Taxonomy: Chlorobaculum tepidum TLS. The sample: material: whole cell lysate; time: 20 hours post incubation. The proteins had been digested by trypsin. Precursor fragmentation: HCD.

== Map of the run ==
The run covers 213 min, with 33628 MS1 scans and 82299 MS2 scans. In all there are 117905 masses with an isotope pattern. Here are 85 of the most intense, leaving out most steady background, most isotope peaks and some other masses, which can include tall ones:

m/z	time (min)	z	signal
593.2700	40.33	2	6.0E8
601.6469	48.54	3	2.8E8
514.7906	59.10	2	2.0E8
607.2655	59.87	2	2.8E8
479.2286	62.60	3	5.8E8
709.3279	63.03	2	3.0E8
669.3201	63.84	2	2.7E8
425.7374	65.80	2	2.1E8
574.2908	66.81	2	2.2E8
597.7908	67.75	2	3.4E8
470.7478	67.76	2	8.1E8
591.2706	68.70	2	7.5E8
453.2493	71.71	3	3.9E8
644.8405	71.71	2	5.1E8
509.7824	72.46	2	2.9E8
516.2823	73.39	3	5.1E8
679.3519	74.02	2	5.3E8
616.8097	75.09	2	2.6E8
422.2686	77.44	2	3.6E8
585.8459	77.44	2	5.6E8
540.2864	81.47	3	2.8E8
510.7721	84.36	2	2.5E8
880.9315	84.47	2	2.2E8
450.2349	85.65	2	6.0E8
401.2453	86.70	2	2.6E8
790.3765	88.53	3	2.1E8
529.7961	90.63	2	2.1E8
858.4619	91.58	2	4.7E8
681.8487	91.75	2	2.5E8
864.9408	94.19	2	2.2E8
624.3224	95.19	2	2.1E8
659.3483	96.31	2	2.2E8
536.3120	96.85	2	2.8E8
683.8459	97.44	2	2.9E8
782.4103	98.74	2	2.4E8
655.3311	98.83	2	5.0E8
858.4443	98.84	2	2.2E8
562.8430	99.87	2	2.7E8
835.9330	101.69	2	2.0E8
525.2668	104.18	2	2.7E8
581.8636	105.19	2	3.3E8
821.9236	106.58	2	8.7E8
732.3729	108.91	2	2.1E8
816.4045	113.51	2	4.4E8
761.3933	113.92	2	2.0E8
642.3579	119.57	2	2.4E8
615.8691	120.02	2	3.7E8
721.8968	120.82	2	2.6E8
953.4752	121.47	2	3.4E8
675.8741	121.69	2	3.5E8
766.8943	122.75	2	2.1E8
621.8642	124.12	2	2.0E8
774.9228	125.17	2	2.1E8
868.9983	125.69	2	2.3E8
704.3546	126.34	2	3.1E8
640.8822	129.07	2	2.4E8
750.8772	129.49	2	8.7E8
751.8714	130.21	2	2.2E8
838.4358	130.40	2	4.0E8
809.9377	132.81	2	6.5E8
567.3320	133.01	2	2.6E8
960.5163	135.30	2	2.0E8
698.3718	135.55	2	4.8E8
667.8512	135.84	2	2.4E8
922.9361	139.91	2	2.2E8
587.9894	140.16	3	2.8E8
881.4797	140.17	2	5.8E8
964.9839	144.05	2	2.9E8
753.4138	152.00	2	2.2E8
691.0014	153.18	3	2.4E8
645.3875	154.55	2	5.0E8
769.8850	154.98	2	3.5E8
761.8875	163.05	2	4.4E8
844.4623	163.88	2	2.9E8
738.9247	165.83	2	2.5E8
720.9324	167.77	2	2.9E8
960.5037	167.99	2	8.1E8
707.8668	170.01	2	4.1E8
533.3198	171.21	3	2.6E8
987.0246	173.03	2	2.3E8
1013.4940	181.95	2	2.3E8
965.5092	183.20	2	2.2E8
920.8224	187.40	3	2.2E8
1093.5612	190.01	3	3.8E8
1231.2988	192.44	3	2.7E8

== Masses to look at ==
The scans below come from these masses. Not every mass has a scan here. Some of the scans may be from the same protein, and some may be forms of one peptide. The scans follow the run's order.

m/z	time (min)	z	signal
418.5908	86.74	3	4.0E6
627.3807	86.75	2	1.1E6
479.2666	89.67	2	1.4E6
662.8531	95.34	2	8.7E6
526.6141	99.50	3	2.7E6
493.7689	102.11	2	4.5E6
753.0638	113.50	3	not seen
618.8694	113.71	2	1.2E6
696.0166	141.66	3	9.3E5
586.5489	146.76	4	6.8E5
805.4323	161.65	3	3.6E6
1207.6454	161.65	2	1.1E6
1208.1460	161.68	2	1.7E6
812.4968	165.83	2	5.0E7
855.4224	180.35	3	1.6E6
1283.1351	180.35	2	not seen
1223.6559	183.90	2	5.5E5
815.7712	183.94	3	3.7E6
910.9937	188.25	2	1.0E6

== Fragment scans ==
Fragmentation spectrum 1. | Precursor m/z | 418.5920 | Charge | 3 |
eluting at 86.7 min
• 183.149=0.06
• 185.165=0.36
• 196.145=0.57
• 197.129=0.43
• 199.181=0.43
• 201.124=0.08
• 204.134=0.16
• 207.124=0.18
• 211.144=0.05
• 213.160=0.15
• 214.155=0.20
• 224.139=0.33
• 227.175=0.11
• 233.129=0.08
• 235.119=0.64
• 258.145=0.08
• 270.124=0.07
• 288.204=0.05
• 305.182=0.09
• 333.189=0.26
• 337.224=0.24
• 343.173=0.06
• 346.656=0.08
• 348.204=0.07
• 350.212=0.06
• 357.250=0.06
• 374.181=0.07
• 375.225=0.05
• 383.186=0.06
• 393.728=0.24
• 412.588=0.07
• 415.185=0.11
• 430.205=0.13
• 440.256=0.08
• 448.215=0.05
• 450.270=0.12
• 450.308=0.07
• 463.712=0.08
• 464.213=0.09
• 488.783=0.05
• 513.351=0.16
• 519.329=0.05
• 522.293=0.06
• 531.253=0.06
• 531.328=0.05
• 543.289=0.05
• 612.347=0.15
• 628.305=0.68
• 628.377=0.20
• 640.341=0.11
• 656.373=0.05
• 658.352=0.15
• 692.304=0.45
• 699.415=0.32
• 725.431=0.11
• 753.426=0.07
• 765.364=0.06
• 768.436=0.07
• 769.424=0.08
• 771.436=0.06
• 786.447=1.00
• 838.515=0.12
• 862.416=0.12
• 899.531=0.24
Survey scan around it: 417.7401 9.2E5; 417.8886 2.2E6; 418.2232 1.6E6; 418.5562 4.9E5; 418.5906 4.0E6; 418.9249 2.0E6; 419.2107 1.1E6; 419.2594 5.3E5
First choice: QIILSADRPIK [99%]
Fragment matches:
* 786.447 = y7
* 224.139 = b2-H2O
* 699.415 = y6
* 337.224 = b3-H2O
* 899.531 = y8
* 393.728 = y7 2+
* 214.155 = a2
* 628.377 = y5
* 513.351 = y4
* 430.205 = SADR internal
* 450.270 = y8 2+
* 769.424 = y7-NH3
* 440.256 = b8-H2O 2+
* 768.436 = y7-H2O
* 412.588 = parent-H2O 3+
* 450.308 = b4-H2O
* 357.250 = y3
* 350.212 = y6 2+
* 343.173 = ADR internal
* 488.783 = b9-H2O 2+

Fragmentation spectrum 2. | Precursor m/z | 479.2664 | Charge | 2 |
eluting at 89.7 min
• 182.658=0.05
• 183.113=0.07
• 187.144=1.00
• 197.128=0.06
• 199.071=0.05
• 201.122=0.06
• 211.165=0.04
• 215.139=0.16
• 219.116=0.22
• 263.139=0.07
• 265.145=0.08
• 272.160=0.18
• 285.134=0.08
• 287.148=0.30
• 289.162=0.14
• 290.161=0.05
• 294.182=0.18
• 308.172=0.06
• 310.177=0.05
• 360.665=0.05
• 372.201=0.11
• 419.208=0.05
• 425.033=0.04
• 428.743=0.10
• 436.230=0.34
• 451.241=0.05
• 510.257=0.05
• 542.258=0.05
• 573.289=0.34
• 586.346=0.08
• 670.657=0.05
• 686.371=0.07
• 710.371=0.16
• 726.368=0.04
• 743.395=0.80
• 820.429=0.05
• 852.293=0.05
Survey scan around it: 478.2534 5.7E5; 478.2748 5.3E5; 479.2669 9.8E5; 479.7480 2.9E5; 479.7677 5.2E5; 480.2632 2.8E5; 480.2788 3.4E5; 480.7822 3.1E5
First choice: TIGLHFGGR [99%]
Fragment matches:
* 187.144 = a2
* 743.395 = y7
* 573.289 = y5
* 436.230 = y4
* 287.148 = y5 2+
* 272.160 = b3
* 215.139 = b2
* 289.162 = y3
* 372.201 = y7 2+
* 428.743 = y8 2+
* 285.134 = HF internal
* 686.371 = y6
* 197.128 = b2-H2O
* 308.172 = GLH internal
* 419.208 = y4-NH3
* 726.368 = y7-NH3

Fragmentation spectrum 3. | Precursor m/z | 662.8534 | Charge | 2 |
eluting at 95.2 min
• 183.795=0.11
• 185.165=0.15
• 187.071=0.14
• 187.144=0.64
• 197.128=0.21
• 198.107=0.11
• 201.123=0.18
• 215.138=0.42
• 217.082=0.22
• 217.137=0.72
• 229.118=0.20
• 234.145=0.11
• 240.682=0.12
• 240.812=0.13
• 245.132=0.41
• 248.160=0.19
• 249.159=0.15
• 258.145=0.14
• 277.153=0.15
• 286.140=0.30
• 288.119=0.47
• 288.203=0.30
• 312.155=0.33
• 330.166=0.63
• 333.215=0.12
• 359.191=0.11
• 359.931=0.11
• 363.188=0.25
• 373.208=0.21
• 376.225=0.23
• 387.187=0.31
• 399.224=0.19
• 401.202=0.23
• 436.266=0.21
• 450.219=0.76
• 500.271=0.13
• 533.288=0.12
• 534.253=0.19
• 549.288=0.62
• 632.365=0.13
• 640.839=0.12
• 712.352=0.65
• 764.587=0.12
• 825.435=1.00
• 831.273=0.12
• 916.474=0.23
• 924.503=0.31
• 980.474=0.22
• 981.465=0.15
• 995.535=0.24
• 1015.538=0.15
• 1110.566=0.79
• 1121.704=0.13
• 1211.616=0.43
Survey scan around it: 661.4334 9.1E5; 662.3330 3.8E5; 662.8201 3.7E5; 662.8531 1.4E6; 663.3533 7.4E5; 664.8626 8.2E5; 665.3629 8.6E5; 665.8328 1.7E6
First choice: ITDAVLYVSSEK [99%]
Fragment matches:
* 825.435 = y7
* 1110.566 = y10
* 450.219 = y4
* 712.352 = y6
* 187.144 = a2
* 330.166 = b3
* 549.288 = y5
* 288.119 = TDA internal
* 1211.616 = y11
* 215.138 = b2
* 312.155 = b3-H2O
* 387.187 = TDAV internal
* 924.503 = y8
* 286.140 = DAV internal
* 363.188 = y3
* 995.535 = y9
* 376.225 = VLY internal
* 401.202 = b4
* 217.082 = TD internal
* 373.208 = a4
* 197.128 = b2-H2O
* 399.224 = DAVL internal
* 277.153 = LY internal
* 249.159 = LY-CO internal
* 187.071 = DA internal
* 258.145 = y2-H2O
* 500.271 = b5

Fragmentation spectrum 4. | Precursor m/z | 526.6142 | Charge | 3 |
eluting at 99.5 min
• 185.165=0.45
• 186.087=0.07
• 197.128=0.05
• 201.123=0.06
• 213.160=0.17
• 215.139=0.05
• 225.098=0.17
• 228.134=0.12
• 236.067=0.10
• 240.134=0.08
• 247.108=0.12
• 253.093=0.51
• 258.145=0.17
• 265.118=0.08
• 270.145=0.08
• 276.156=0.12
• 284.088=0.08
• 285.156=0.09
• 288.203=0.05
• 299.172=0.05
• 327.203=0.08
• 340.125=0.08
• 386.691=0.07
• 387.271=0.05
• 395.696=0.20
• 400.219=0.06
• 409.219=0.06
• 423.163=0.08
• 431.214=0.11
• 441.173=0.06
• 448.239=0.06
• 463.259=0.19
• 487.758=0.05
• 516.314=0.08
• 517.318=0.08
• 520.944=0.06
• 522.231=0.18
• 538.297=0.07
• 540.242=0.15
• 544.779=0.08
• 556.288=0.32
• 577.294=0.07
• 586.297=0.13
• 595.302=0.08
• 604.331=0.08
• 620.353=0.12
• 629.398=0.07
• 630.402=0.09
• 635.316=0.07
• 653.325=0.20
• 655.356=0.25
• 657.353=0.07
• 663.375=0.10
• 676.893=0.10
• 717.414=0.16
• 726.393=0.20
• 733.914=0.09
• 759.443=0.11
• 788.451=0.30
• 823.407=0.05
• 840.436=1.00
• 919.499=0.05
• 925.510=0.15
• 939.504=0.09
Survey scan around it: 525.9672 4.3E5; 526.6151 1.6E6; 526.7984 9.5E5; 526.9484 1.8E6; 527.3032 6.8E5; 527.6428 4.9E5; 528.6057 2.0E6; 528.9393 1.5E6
First choice: DHSTVIHALNTIEK [99%]
Fragment matches:
* 253.093 = b2
* 185.165 = VI-CO internal
* 788.451 = y7
* 395.696 = b7 2+
* 653.325 = b6
* 463.259 = y8 2+
* 522.231 = b5-H2O
* 225.098 = a2
* 258.145 = y2-H2O
* 213.160 = VI internal
* 717.414 = y6
* 540.242 = b5
* 925.510 = y8
* 586.297 = b11-H2O 2+
* 228.134 = LN internal
* 276.156 = y2
* 431.214 = b8 2+
* 663.375 = y12 2+
* 423.163 = b4-H2O
* 544.779 = b10 2+
* 595.302 = b11 2+
* 604.331 = y5
* 340.125 = b3
* 635.316 = b6-H2O
* 386.691 = b7-H2O 2+
* 400.219 = ALNT internal
* 520.944 = parent-NH3 3+
* 441.173 = b4
* 201.123 = TV internal
* 215.139 = TI internal
* 487.758 = b9 2+
* 197.128 = TI-H2O internal
* 299.172 = ALN internal

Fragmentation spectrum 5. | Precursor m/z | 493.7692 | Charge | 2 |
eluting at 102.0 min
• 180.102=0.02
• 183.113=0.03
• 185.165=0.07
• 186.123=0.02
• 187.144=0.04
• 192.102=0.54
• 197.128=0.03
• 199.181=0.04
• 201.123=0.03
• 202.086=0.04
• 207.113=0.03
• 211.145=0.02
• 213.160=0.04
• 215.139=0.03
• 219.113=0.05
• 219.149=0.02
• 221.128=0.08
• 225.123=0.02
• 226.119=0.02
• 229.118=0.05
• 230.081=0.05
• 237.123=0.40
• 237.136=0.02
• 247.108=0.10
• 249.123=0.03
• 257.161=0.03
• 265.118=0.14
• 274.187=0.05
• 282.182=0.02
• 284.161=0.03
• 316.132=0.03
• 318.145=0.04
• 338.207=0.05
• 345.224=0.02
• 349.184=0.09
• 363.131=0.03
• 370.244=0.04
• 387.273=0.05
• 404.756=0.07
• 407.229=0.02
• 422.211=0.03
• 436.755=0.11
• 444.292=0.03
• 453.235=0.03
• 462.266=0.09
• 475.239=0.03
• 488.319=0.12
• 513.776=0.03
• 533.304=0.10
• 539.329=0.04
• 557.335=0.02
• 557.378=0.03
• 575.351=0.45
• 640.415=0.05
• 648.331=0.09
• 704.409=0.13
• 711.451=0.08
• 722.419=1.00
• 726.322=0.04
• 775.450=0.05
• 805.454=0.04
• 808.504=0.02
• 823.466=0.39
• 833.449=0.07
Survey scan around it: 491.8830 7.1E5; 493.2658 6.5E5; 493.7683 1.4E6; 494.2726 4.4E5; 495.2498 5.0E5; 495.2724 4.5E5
First choice: YTFSTLVR [99%]
Fragment matches:
* 722.419 = y6
* 575.351 = y5
* 237.123 = a2
* 823.466 = y7
* 265.118 = b2
* 704.409 = y6-H2O
* 488.319 = y4
* 247.108 = b2-H2O
* 221.128 = TF-CO internal
* 185.165 = LV-CO internal
* 387.273 = y3
* 274.187 = y2
* 370.244 = y3-NH3
* 187.144 = TL-CO internal
* 805.454 = y7-H2O
* 213.160 = LV internal
* 257.161 = y2-NH3
* 197.128 = TL-H2O internal
* 215.139 = TL internal
* 249.123 = TF internal
* 557.335 = y5-H2O
Likely co-fragmented peptide: IPAM[Oxidation]LVIGR (2+), giving b2 211.145, b3 282.182, y3 345.224, y4 444.292, y5 557.378, y7 775.450

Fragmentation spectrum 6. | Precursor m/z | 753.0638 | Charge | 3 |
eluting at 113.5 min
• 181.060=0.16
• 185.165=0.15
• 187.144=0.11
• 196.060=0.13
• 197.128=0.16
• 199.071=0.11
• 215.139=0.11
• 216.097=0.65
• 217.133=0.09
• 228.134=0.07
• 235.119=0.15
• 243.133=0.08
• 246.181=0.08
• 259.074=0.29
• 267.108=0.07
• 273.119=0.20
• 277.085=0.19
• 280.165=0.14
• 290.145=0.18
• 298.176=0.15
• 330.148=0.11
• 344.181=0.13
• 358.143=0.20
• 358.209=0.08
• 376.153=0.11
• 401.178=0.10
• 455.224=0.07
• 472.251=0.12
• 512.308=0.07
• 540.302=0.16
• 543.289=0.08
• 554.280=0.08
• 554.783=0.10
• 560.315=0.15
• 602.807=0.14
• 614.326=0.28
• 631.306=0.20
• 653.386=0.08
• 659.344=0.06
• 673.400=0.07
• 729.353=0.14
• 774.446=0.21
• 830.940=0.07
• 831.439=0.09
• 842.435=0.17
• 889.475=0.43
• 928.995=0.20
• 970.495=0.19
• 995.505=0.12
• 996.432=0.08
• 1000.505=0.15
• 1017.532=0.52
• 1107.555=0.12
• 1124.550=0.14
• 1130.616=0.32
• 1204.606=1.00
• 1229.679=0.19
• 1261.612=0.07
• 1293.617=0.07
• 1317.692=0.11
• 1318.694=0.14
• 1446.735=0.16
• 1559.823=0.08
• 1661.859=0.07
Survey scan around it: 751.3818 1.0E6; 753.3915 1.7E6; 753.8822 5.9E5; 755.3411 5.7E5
First choice: SQGQPVTIELPHQIDAAPAER [90%]
Fragment matches:
* 1204.606 = y11
* 216.097 = b2
* 614.326 = y6
* 928.995 = y17 2+
* 273.119 = b3
* 970.495 = y9
* 842.435 = y8
* 1446.735 = y13
* 540.302 = PVTIE internal
* 298.176 = PVT internal
* 729.353 = y7
* 1318.694 = y12 iso1
* 602.807 = y11 2+
* 280.165 = PVT-H2O internal
* 344.181 = TIE internal
* 1107.555 = y10
* 472.251 = y4
* 199.071 = b2-NH3
* 1317.692 = y12
* 554.783 = y10 2+ iso1
* 401.178 = b4
* 831.439 = y15 2+ iso1
* 543.289 = y5
* 554.280 = y10 2+
* 653.386 = PVTIEL internal
* 1559.823 = y14
* 830.940 = y15 2+
* 455.224 = y4-NH3
* 659.344 = y12 2+

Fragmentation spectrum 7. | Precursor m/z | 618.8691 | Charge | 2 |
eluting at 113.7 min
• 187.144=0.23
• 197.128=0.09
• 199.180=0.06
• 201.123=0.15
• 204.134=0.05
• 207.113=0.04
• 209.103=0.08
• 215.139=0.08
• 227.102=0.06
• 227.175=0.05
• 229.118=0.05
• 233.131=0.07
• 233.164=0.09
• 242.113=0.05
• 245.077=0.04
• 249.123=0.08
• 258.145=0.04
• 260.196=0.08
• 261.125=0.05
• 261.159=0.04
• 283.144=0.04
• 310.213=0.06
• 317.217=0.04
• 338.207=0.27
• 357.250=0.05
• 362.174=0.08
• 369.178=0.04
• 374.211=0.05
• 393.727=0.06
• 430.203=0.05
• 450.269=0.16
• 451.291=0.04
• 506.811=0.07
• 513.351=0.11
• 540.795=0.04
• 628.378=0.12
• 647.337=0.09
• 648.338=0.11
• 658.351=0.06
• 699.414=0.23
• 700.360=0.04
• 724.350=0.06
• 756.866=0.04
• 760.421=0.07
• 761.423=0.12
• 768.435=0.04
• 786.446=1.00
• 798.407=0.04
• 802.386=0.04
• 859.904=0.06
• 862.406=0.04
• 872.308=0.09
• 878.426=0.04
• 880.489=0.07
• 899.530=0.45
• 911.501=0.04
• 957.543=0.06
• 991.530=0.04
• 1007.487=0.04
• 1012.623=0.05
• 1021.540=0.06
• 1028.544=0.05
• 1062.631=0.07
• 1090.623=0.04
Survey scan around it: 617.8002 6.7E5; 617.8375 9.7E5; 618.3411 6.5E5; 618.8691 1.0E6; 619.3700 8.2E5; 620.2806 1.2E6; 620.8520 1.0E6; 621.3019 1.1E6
Compared with scan 1, the neutral mass is about 17.03 Da lighter. Shared peaks include that scan's y3, y4, y5, y6, y7, y7 2+, y8 and y8 2+.
First choice: [Gln->pyro-Glu]-QIILSADRPIK [99%]
Fragment matches:
* 786.446 = y7
* 899.530 = y8
* 338.207 = b3
* 699.414 = y6
* 450.269 = y8 2+
* 201.123 = LS internal
* 628.378 = y5
* 513.351 = y4
* 197.128 = a2
* 260.196 = y2
* 1062.631 = a10
* 880.489 = b8
* 506.811 = y9 2+
* 310.213 = a3
* 393.727 = y7 2+
* 199.180 = II-CO internal
* 227.175 = II internal
* 1012.623 = y9
* 430.203 = SADR internal
* 357.250 = y3
* 451.291 = b4
* 207.113 = b2-H2O
* 768.435 = y7-H2O
* 1090.623 = b10
Likely co-fragmented peptide: TIM[Oxidation]LLGSGELGK (2+), giving y2 204.134, b2 215.139, y3 317.217, b3 362.174, y7 647.337, y8 760.421

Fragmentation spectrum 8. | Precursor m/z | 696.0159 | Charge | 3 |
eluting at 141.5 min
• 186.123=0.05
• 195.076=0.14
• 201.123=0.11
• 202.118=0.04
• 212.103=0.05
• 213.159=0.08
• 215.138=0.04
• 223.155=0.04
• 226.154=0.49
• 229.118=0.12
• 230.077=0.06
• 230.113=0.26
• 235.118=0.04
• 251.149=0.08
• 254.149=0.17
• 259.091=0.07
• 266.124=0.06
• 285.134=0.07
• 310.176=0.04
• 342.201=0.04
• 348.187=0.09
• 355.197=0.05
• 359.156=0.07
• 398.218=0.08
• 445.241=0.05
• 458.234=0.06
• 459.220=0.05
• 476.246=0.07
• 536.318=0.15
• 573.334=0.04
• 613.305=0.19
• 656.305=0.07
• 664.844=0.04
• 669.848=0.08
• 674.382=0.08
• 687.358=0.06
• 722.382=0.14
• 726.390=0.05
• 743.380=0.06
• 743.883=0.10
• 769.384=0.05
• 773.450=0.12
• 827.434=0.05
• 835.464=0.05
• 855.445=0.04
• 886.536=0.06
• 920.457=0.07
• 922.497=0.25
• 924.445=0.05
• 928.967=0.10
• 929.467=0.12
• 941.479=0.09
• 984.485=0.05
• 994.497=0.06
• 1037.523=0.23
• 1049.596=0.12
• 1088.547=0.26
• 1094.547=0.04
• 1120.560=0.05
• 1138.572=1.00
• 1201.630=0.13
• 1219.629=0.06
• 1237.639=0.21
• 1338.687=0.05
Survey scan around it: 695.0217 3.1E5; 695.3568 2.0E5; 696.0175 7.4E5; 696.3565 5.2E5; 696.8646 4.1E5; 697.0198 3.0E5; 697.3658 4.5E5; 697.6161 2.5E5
First choice: TQEEIFHIFNTLHQSNK [99%]
Fragment matches:
* 230.113 = b2
* 1088.547 = y9
* 613.305 = y5
* 1201.630 = y10
* 929.467 = y15 2+ iso1
* 928.967 = y15 2+
* 743.883 = y12 2+ iso1
* 348.187 = y3
* 941.479 = y8
* 669.848 = y11 2+
* 398.218 = IFH internal
* 476.246 = y4
* 920.457 = y15-NH3 2+
* 359.156 = b3
* 458.234 = y4-H2O
* 743.380 = y12 2+
* 459.220 = y4-NH3
* 827.434 = y7
* 726.390 = y6
* 1338.687 = y11
* 924.445 = y8-NH3
* 984.485 = y16-NH3 2+
* 212.103 = b2-H2O
* 855.445 = y14-H2O 2+
* 202.118 = a2

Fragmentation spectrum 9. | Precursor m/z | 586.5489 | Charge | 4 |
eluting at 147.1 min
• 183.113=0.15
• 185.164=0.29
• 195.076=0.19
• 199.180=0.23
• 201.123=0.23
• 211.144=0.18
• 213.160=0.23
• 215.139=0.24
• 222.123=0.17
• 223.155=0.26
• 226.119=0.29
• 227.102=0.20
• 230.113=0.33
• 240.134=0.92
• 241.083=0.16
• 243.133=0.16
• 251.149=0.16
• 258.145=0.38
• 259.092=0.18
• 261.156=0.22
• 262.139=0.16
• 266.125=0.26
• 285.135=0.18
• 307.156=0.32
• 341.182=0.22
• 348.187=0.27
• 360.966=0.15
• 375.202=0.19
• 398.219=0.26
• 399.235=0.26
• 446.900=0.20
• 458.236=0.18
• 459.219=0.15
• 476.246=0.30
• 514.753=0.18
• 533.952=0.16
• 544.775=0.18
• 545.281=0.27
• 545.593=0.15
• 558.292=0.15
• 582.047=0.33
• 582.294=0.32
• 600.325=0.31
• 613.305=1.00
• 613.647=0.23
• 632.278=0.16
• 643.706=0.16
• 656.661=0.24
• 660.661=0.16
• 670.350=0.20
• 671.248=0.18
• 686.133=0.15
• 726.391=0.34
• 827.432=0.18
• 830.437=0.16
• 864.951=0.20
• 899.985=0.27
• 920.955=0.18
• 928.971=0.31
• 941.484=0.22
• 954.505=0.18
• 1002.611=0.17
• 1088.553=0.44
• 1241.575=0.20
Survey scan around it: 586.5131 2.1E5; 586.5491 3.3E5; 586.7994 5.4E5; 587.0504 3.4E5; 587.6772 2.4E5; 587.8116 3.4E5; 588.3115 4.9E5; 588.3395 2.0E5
Against scan 8, this peptide measures about 257.14 Da heavier. Shared peaks include scan 8's y3, y4, y5, y6, y7, y8, y9 and y15 2+.
First choice: EKTQEEIFHIFNTLHQSNK [99%]
Fragment matches:
* 613.305 = y5
* 240.134 = b2-H2O
* 1088.553 = y9
* 258.145 = b2
* 726.391 = y6
* 582.047 = parent-H2O 4+
* 230.113 = y4-NH3 2+
* 582.294 = parent-NH3 4+
* 307.156 = y5 2+
* 928.971 = y15 2+
* 476.246 = y4
* 348.187 = y3
* 223.155 = HI-CO internal
* 266.125 = HQ internal
* 398.219 = IFH internal
* 215.139 = TL internal
* 261.156 = y2
* 341.182 = b3-H2O
* 941.484 = y8
* 446.900 = y11 3+
* 375.202 = IFN internal
* 458.236 = y4-H2O
* 827.432 = y7
* 285.135 = FH internal
* 544.775 = y9 2+
* 259.092 = EE internal
* 241.083 = EE-H2O internal
* 251.149 = HI internal
* 243.133 = EI internal
* 459.219 = y4-NH3

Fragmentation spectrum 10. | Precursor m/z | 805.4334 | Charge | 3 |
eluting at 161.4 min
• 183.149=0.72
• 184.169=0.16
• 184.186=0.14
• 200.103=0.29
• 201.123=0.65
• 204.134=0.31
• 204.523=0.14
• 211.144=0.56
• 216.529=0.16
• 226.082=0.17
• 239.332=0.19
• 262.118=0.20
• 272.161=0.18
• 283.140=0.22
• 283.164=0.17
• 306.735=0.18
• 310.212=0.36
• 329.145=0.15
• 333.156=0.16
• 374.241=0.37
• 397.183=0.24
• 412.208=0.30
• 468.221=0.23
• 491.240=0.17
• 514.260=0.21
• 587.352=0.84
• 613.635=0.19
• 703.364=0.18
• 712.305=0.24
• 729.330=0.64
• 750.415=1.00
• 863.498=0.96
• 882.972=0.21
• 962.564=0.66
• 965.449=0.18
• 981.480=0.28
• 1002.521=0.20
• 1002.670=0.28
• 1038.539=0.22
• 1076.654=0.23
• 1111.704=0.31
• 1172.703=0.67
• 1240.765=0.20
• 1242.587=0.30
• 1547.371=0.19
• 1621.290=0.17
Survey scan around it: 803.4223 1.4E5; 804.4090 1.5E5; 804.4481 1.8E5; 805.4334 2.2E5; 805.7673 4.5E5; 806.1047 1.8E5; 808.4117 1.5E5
First choice: SIAQNPGQNAFNPLVIYGGVGLGK [90%]
Fragment matches:
* 750.415 = y8
* 863.498 = y9
* 587.352 = y7
* 183.149 = PL-CO internal
* 1172.703 = y12
* 962.564 = y10
* 201.123 = b2
* 211.144 = PL internal
* 374.241 = y4
* 310.212 = PLV internal
* 204.134 = y2
* 1242.587 = b12
* 200.103 = AQ internal
* 981.480 = b10
* 397.183 = QNPG internal
* 468.221 = PGQNA internal
* 283.140 = PGQ internal
* 514.260 = b5
* 262.118 = FN internal
* 272.161 = b3
* 333.156 = NAF internal

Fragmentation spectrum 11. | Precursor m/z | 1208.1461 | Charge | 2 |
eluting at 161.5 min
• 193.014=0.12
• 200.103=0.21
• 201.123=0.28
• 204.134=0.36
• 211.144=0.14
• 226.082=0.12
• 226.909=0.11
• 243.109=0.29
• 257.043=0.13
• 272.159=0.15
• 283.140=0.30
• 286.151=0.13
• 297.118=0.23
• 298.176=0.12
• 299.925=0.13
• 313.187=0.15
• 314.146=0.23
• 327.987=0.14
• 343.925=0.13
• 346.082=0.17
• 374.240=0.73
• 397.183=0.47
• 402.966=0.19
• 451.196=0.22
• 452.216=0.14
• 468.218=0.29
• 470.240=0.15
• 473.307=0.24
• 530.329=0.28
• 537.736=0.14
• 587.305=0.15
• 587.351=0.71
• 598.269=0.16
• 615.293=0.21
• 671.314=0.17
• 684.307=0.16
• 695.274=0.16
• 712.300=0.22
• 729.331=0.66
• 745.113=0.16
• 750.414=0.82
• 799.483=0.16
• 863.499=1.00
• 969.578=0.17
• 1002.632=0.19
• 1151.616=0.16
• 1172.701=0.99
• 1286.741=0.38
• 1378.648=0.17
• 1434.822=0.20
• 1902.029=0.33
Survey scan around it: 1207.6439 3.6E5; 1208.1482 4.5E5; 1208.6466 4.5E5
First choice: SIAQNPGQNAFNPLVIYGGVGLGK selected as M+1 [85%]
Fragment matches:
* 863.499 = y9
* 1172.701 = y12
* 750.414 = y8
* 374.240 = y4
* 587.351 = y7
* 397.183 = QNPG internal
* 1286.741 = y13
* 204.134 = y2
* 283.140 = PGQ internal
* 243.109 = QN internal
* 468.218 = PGQNA internal
* 201.123 = b2
* 530.329 = y6
* 473.307 = y5
* 314.146 = AQN internal
* 200.103 = AQ internal
* 272.159 = b3
* 313.187 = IAQ internal
* 211.144 = PL internal

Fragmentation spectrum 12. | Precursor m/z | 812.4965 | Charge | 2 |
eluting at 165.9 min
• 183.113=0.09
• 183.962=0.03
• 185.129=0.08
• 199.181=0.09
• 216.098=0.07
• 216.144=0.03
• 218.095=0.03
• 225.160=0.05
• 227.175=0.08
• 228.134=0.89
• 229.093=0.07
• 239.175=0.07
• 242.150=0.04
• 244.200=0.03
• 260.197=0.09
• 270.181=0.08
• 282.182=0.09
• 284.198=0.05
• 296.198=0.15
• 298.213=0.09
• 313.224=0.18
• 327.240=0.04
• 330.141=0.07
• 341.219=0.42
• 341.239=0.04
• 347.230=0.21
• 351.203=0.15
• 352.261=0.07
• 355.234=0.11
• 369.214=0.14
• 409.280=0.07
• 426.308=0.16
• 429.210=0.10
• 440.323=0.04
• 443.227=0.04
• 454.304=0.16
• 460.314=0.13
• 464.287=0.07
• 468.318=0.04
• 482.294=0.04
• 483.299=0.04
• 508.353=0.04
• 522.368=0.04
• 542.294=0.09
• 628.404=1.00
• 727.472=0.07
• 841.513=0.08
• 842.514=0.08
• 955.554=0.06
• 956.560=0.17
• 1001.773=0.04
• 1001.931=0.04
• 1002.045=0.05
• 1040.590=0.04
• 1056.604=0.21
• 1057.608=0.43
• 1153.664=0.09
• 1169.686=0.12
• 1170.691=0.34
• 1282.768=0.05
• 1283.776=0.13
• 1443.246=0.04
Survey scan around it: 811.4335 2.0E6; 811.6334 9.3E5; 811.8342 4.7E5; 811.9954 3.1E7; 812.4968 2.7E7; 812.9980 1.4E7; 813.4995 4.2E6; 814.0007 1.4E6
First choice: GVALLLTNNVPALSLK selected as M+1 [90%]
Fragment matches:
* 628.404 = y6
* 228.134 = b3
* 1057.608 = y10 iso1
* 341.219 = b4
* 1170.691 = y11 iso1
* 347.230 = y3
* 1056.604 = y10
* 313.224 = a4
* 956.560 = y9 iso1
* 454.304 = b5
* 426.308 = a5
* 369.214 = PALS internal
* 460.314 = y4
* 1283.776 = y12 iso1
* 1169.686 = y11
* 429.210 = TNNV internal
* 282.182 = PAL internal
* 298.213 = ALL internal
* 260.197 = y2
* 199.181 = LL-CO internal
* 227.175 = LL internal
* 842.514 = y8 iso1
* 841.513 = y8
* 185.129 = AL internal
* 727.472 = y7
* 229.093 = NN internal
* 330.141 = TNN internal
* 216.098 = TN internal
* 955.554 = y9
* 284.198 = VAL internal
* 1282.768 = y12
* 443.227 = LTNN internal
* 482.294 = PALSL internal

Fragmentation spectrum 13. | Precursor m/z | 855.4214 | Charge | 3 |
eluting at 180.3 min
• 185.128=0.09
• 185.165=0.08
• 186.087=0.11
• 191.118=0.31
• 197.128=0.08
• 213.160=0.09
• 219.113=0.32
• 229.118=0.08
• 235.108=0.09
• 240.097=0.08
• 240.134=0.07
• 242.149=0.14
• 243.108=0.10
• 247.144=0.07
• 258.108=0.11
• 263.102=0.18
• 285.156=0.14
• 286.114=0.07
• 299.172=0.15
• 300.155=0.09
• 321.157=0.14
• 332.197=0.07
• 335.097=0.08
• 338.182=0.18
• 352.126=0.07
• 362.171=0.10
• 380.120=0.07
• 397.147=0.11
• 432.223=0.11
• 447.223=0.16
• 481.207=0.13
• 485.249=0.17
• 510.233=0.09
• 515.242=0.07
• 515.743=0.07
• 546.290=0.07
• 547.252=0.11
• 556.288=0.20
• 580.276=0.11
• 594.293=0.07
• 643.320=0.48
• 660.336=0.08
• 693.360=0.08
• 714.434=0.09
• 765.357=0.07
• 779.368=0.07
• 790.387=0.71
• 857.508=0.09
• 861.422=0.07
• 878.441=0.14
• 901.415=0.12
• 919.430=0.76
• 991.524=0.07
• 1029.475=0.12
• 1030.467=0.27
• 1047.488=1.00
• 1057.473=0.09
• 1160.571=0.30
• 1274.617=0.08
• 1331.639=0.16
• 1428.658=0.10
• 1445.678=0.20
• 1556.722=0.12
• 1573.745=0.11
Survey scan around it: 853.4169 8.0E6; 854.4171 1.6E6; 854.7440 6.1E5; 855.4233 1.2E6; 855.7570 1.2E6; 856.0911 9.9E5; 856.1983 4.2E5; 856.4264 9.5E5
First choice: FAIDFVNAIQNGNIQEFSAFYR [99%]
Fragment matches:
* 1047.488 = y8
* 919.430 = y7
* 790.387 = y6
* 643.320 = y5
* 219.113 = b2
* 191.118 = a2
* 1160.571 = y9
* 1030.467 = y8-NH3
* 1445.678 = y12
* 556.288 = y4
* 263.102 = DF internal
* 338.182 = y2
* 485.249 = y3
* 1331.639 = y11
* 447.223 = b4
* 299.172 = NAI internal
* 242.149 = IQ internal
* 321.157 = y2-NH3
* 878.441 = b8
* 285.156 = VNA internal
* 901.415 = y7-H2O
* 1556.722 = y13-NH3
* 1029.475 = y8-H2O
* 432.223 = FVNA internal
* 258.108 = QE internal
* 1573.745 = y13
* 186.087 = NA internal
* 1428.658 = y12-NH3
* 243.108 = QN internal
* 362.171 = DFV internal
* 185.128 = AI internal
* 300.155 = AID internal
* 235.108 = FS internal
* 240.097 = QE-H2O internal
* 229.118 = ID internal
* 1274.617 = y10
* 693.360 = b6
* 515.743 = y8-H2O 2+ iso1
* 594.293 = b5
* 247.144 = FV internal
* 332.197 = b3
* 991.524 = b9
* 286.114 = NGN internal
* 515.242 = y8-H2O 2+

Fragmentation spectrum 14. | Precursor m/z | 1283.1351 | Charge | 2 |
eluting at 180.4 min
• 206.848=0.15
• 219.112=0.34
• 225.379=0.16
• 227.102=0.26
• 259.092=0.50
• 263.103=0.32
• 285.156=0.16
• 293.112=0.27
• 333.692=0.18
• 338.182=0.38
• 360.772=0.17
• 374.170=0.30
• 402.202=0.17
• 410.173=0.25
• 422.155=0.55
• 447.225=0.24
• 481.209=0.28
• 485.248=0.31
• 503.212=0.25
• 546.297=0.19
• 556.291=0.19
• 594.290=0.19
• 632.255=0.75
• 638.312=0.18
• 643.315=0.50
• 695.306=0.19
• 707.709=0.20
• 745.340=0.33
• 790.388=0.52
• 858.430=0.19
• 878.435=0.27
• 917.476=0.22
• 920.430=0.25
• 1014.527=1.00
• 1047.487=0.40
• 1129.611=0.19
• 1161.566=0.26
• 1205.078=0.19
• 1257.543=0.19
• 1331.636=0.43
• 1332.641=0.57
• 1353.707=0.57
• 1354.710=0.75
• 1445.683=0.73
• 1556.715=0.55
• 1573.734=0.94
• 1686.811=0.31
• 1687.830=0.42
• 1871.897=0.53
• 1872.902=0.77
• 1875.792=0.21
First choice: FAIDFVNAIQNGNIQEFSAFYR selected as M+1 [99%]
Fragment matches:
* 1573.734 = y13
* 1872.902 = y16 iso1
* 1445.683 = y12
* 1332.641 = y11 iso1
* 1556.715 = y13-NH3
* 1871.897 = y16
* 790.388 = y6
* 643.315 = y5
* 1331.636 = y11
* 1047.487 = y8
* 338.182 = y2
* 219.112 = b2
* 1686.811 = y14
* 485.248 = y3
* 878.435 = b8
* 447.225 = b4
* 594.290 = b5
* 556.291 = y4
* 285.156 = VNA internal

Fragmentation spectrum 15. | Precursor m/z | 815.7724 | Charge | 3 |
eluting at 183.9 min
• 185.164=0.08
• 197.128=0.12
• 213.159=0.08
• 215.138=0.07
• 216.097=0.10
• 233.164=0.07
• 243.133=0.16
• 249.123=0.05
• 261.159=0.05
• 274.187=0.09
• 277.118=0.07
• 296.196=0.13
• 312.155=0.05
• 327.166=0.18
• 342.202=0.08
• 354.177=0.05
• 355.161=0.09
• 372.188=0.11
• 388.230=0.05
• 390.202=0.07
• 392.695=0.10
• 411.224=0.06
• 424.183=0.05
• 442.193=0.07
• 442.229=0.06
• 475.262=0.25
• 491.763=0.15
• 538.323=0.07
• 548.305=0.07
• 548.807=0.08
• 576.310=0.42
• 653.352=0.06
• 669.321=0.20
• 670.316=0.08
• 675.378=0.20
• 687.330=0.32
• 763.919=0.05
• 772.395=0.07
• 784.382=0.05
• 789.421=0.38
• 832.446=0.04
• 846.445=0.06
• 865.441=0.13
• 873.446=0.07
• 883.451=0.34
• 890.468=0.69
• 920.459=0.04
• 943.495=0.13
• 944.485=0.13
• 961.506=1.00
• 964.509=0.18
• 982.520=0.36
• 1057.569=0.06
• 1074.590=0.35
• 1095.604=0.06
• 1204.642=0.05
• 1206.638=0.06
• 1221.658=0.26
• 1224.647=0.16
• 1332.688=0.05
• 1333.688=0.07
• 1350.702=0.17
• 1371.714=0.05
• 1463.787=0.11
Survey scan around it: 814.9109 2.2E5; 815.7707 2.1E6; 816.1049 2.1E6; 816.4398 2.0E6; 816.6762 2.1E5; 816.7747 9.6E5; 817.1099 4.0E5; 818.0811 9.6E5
First choice: QSGVSLDPVVIEFIATNVTSNVR [99%]
Fragment matches:
* 961.506 = y9
* 890.468 = y8
* 576.310 = y5
* 789.421 = y7
* 982.520 = b10
* 1074.590 = y10
* 883.451 = b9
* 687.330 = b7
* 1221.658 = y11
* 475.262 = y4
* 669.321 = b7-H2O
* 675.378 = y6
* 964.509 = b10-H2O
* 1350.702 = y12
* 243.133 = IE internal
* 1224.647 = b12
* 865.441 = b9-H2O
* 296.196 = PVV internal
* 943.495 = y9-H2O
* 944.485 = y9-NH3
* 197.128 = PV internal
* 1463.787 = y13
* 372.188 = b4
* 216.097 = b2
* 274.187 = y2
* 355.161 = b4-NH3
* 342.202 = VIE internal
* 213.159 = VI internal
* 185.164 = VI-CO internal
* 233.164 = FI-CO internal
* 390.202 = IEF internal
* 442.193 = b5-NH3
* 215.138 = IE-CO internal
* 772.395 = y7-NH3
* 538.323 = PVVIE internal
* 873.446 = y8-NH3
* 277.118 = EF internal
* 1333.688 = y12-H2O iso1
* 1057.569 = y10-NH3
* 1206.638 = b12-H2O
* 411.224 = DPVV internal
* 1095.604 = b11
* 354.177 = b4-H2O
* 1332.688 = y12-H2O
* 1204.642 = y11-NH3
* 1371.714 = b13
* 388.230 = y3
* 249.123 = EF-CO internal
* 784.382 = b8
* 312.155 = DPV internal
* 261.159 = FI internal

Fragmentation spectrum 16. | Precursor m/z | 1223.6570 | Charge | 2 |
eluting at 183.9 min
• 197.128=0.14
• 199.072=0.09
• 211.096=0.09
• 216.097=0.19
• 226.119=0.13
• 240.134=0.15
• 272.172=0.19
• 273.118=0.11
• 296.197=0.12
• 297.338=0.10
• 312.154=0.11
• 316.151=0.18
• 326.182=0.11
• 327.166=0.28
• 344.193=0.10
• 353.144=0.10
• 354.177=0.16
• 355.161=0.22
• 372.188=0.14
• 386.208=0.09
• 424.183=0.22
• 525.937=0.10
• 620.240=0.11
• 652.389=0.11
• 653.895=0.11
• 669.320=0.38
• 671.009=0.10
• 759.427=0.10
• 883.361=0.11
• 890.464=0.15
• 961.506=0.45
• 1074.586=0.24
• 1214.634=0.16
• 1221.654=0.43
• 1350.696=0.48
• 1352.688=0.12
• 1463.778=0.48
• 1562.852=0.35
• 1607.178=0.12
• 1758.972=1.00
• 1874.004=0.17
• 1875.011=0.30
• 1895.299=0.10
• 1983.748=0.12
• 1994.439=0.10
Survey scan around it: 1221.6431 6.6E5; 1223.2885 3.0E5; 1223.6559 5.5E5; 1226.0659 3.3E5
First choice: QSGVSLDPVVIEFIATNVTSNVR selected as M+1 [99%]
Fragment matches:
* 1758.972 = y16
* 1350.696 = y12
* 1463.778 = y13
* 961.506 = y9
* 1221.654 = y11
* 669.320 = b7-H2O
* 1562.852 = y14
* 1875.011 = y17 iso1
* 1074.586 = y10
* 355.161 = b4-NH3
* 216.097 = b2
* 316.151 = SLD internal
* 1874.004 = y17
* 1214.634 = parent-NH3 2+
* 354.177 = b4-H2O
* 890.464 = y8
* 197.128 = PV internal
* 372.188 = b4
* 296.197 = PVV internal
* 273.118 = b3
* 312.154 = DPV internal
* 344.193 = a4
* 199.072 = b2-NH3

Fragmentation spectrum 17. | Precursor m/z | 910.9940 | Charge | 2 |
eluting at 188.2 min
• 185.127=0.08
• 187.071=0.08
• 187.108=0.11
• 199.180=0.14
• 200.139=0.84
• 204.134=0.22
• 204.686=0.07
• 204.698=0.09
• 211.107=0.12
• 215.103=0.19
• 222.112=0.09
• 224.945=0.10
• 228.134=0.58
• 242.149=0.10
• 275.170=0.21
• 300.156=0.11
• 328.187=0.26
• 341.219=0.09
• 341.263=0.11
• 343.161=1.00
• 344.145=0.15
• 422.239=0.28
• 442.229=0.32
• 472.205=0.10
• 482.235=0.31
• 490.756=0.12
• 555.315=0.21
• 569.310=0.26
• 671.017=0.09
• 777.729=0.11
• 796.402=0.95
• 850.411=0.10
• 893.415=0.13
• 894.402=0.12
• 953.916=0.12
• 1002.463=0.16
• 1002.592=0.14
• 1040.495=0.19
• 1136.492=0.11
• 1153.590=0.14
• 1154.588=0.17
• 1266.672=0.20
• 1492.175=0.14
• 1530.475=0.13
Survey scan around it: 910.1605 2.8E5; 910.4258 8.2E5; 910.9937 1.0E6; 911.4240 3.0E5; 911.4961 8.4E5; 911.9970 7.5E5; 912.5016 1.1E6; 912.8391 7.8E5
First choice: NIDVLIIDDIQFFAGK [99%]
Fragment matches:
* 343.161 = b3
* 200.139 = a2
* 228.134 = b2
* 442.229 = b4
* 422.239 = y4
* 328.187 = IDV internal
* 569.310 = y5
* 204.134 = y2
* 275.170 = y3
* 555.315 = b5
* 1266.672 = y11
* 1040.495 = y9
* 215.103 = DV internal
* 1154.588 = y10 iso1
* 344.145 = IDD internal
* 1153.590 = y10
* 211.107 = b2-NH3
* 187.108 = y2-NH3
* 242.149 = IQ internal
* 472.205 = DDIQ internal

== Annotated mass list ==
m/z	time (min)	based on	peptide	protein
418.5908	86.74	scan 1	QIILSADRPIK	dnaA
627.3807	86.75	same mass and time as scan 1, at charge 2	QIILSADRPIK	dnaA
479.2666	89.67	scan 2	TIGLHFGGR	dnaA
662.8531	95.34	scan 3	ITDAVLYVSSEK	dnaA
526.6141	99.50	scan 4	DHSTVIHALNTIEK	dnaA
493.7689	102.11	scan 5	YTFSTLVR	dnaA
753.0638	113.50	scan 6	SQGQPVTIELPHQIDAAPAER	dnaA
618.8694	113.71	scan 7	[Gln->pyro-Glu]-QIILSADRPIK	dnaA
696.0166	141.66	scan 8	TQEEIFHIFNTLHQSNK	dnaA
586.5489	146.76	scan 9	EKTQEEIFHIFNTLHQSNK	dnaA
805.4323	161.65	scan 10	SIAQNPGQNAFNPLVIYGGVGLGK	dnaA
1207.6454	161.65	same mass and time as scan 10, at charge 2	SIAQNPGQNAFNPLVIYGGVGLGK	dnaA
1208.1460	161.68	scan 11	SIAQNPGQNAFNPLVIYGGVGLGK selected as M+1	dnaA
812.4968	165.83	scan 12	GVALLLTNNVPALSLK selected as M+1	Alcohol dehydrogenase, iron-containing (Q8KDA2)
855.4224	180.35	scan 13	FAIDFVNAIQNGNIQEFSAFYR	dnaA
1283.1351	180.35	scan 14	FAIDFVNAIQNGNIQEFSAFYR selected as M+1	dnaA
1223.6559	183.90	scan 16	QSGVSLDPVVIEFIATNVTSNVR selected as M+1	dnaA
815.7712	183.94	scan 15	QSGVSLDPVVIEFIATNVTSNVR	dnaA
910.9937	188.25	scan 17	NIDVLIIDDIQFFAGK	dnaA

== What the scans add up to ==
- Scans 1, 2, 3, 4, 5, 6, 7, 8, 9, 10, 11, 13, 14, 15, 16 and 17: 12 peptides of Chromosomal replication initiator protein DnaA (dnaA, Q8KGG6). These scans cover residues 105-125, 158-165, 178-201, 217-296, 335-357 and 447-469 of its 493 residues.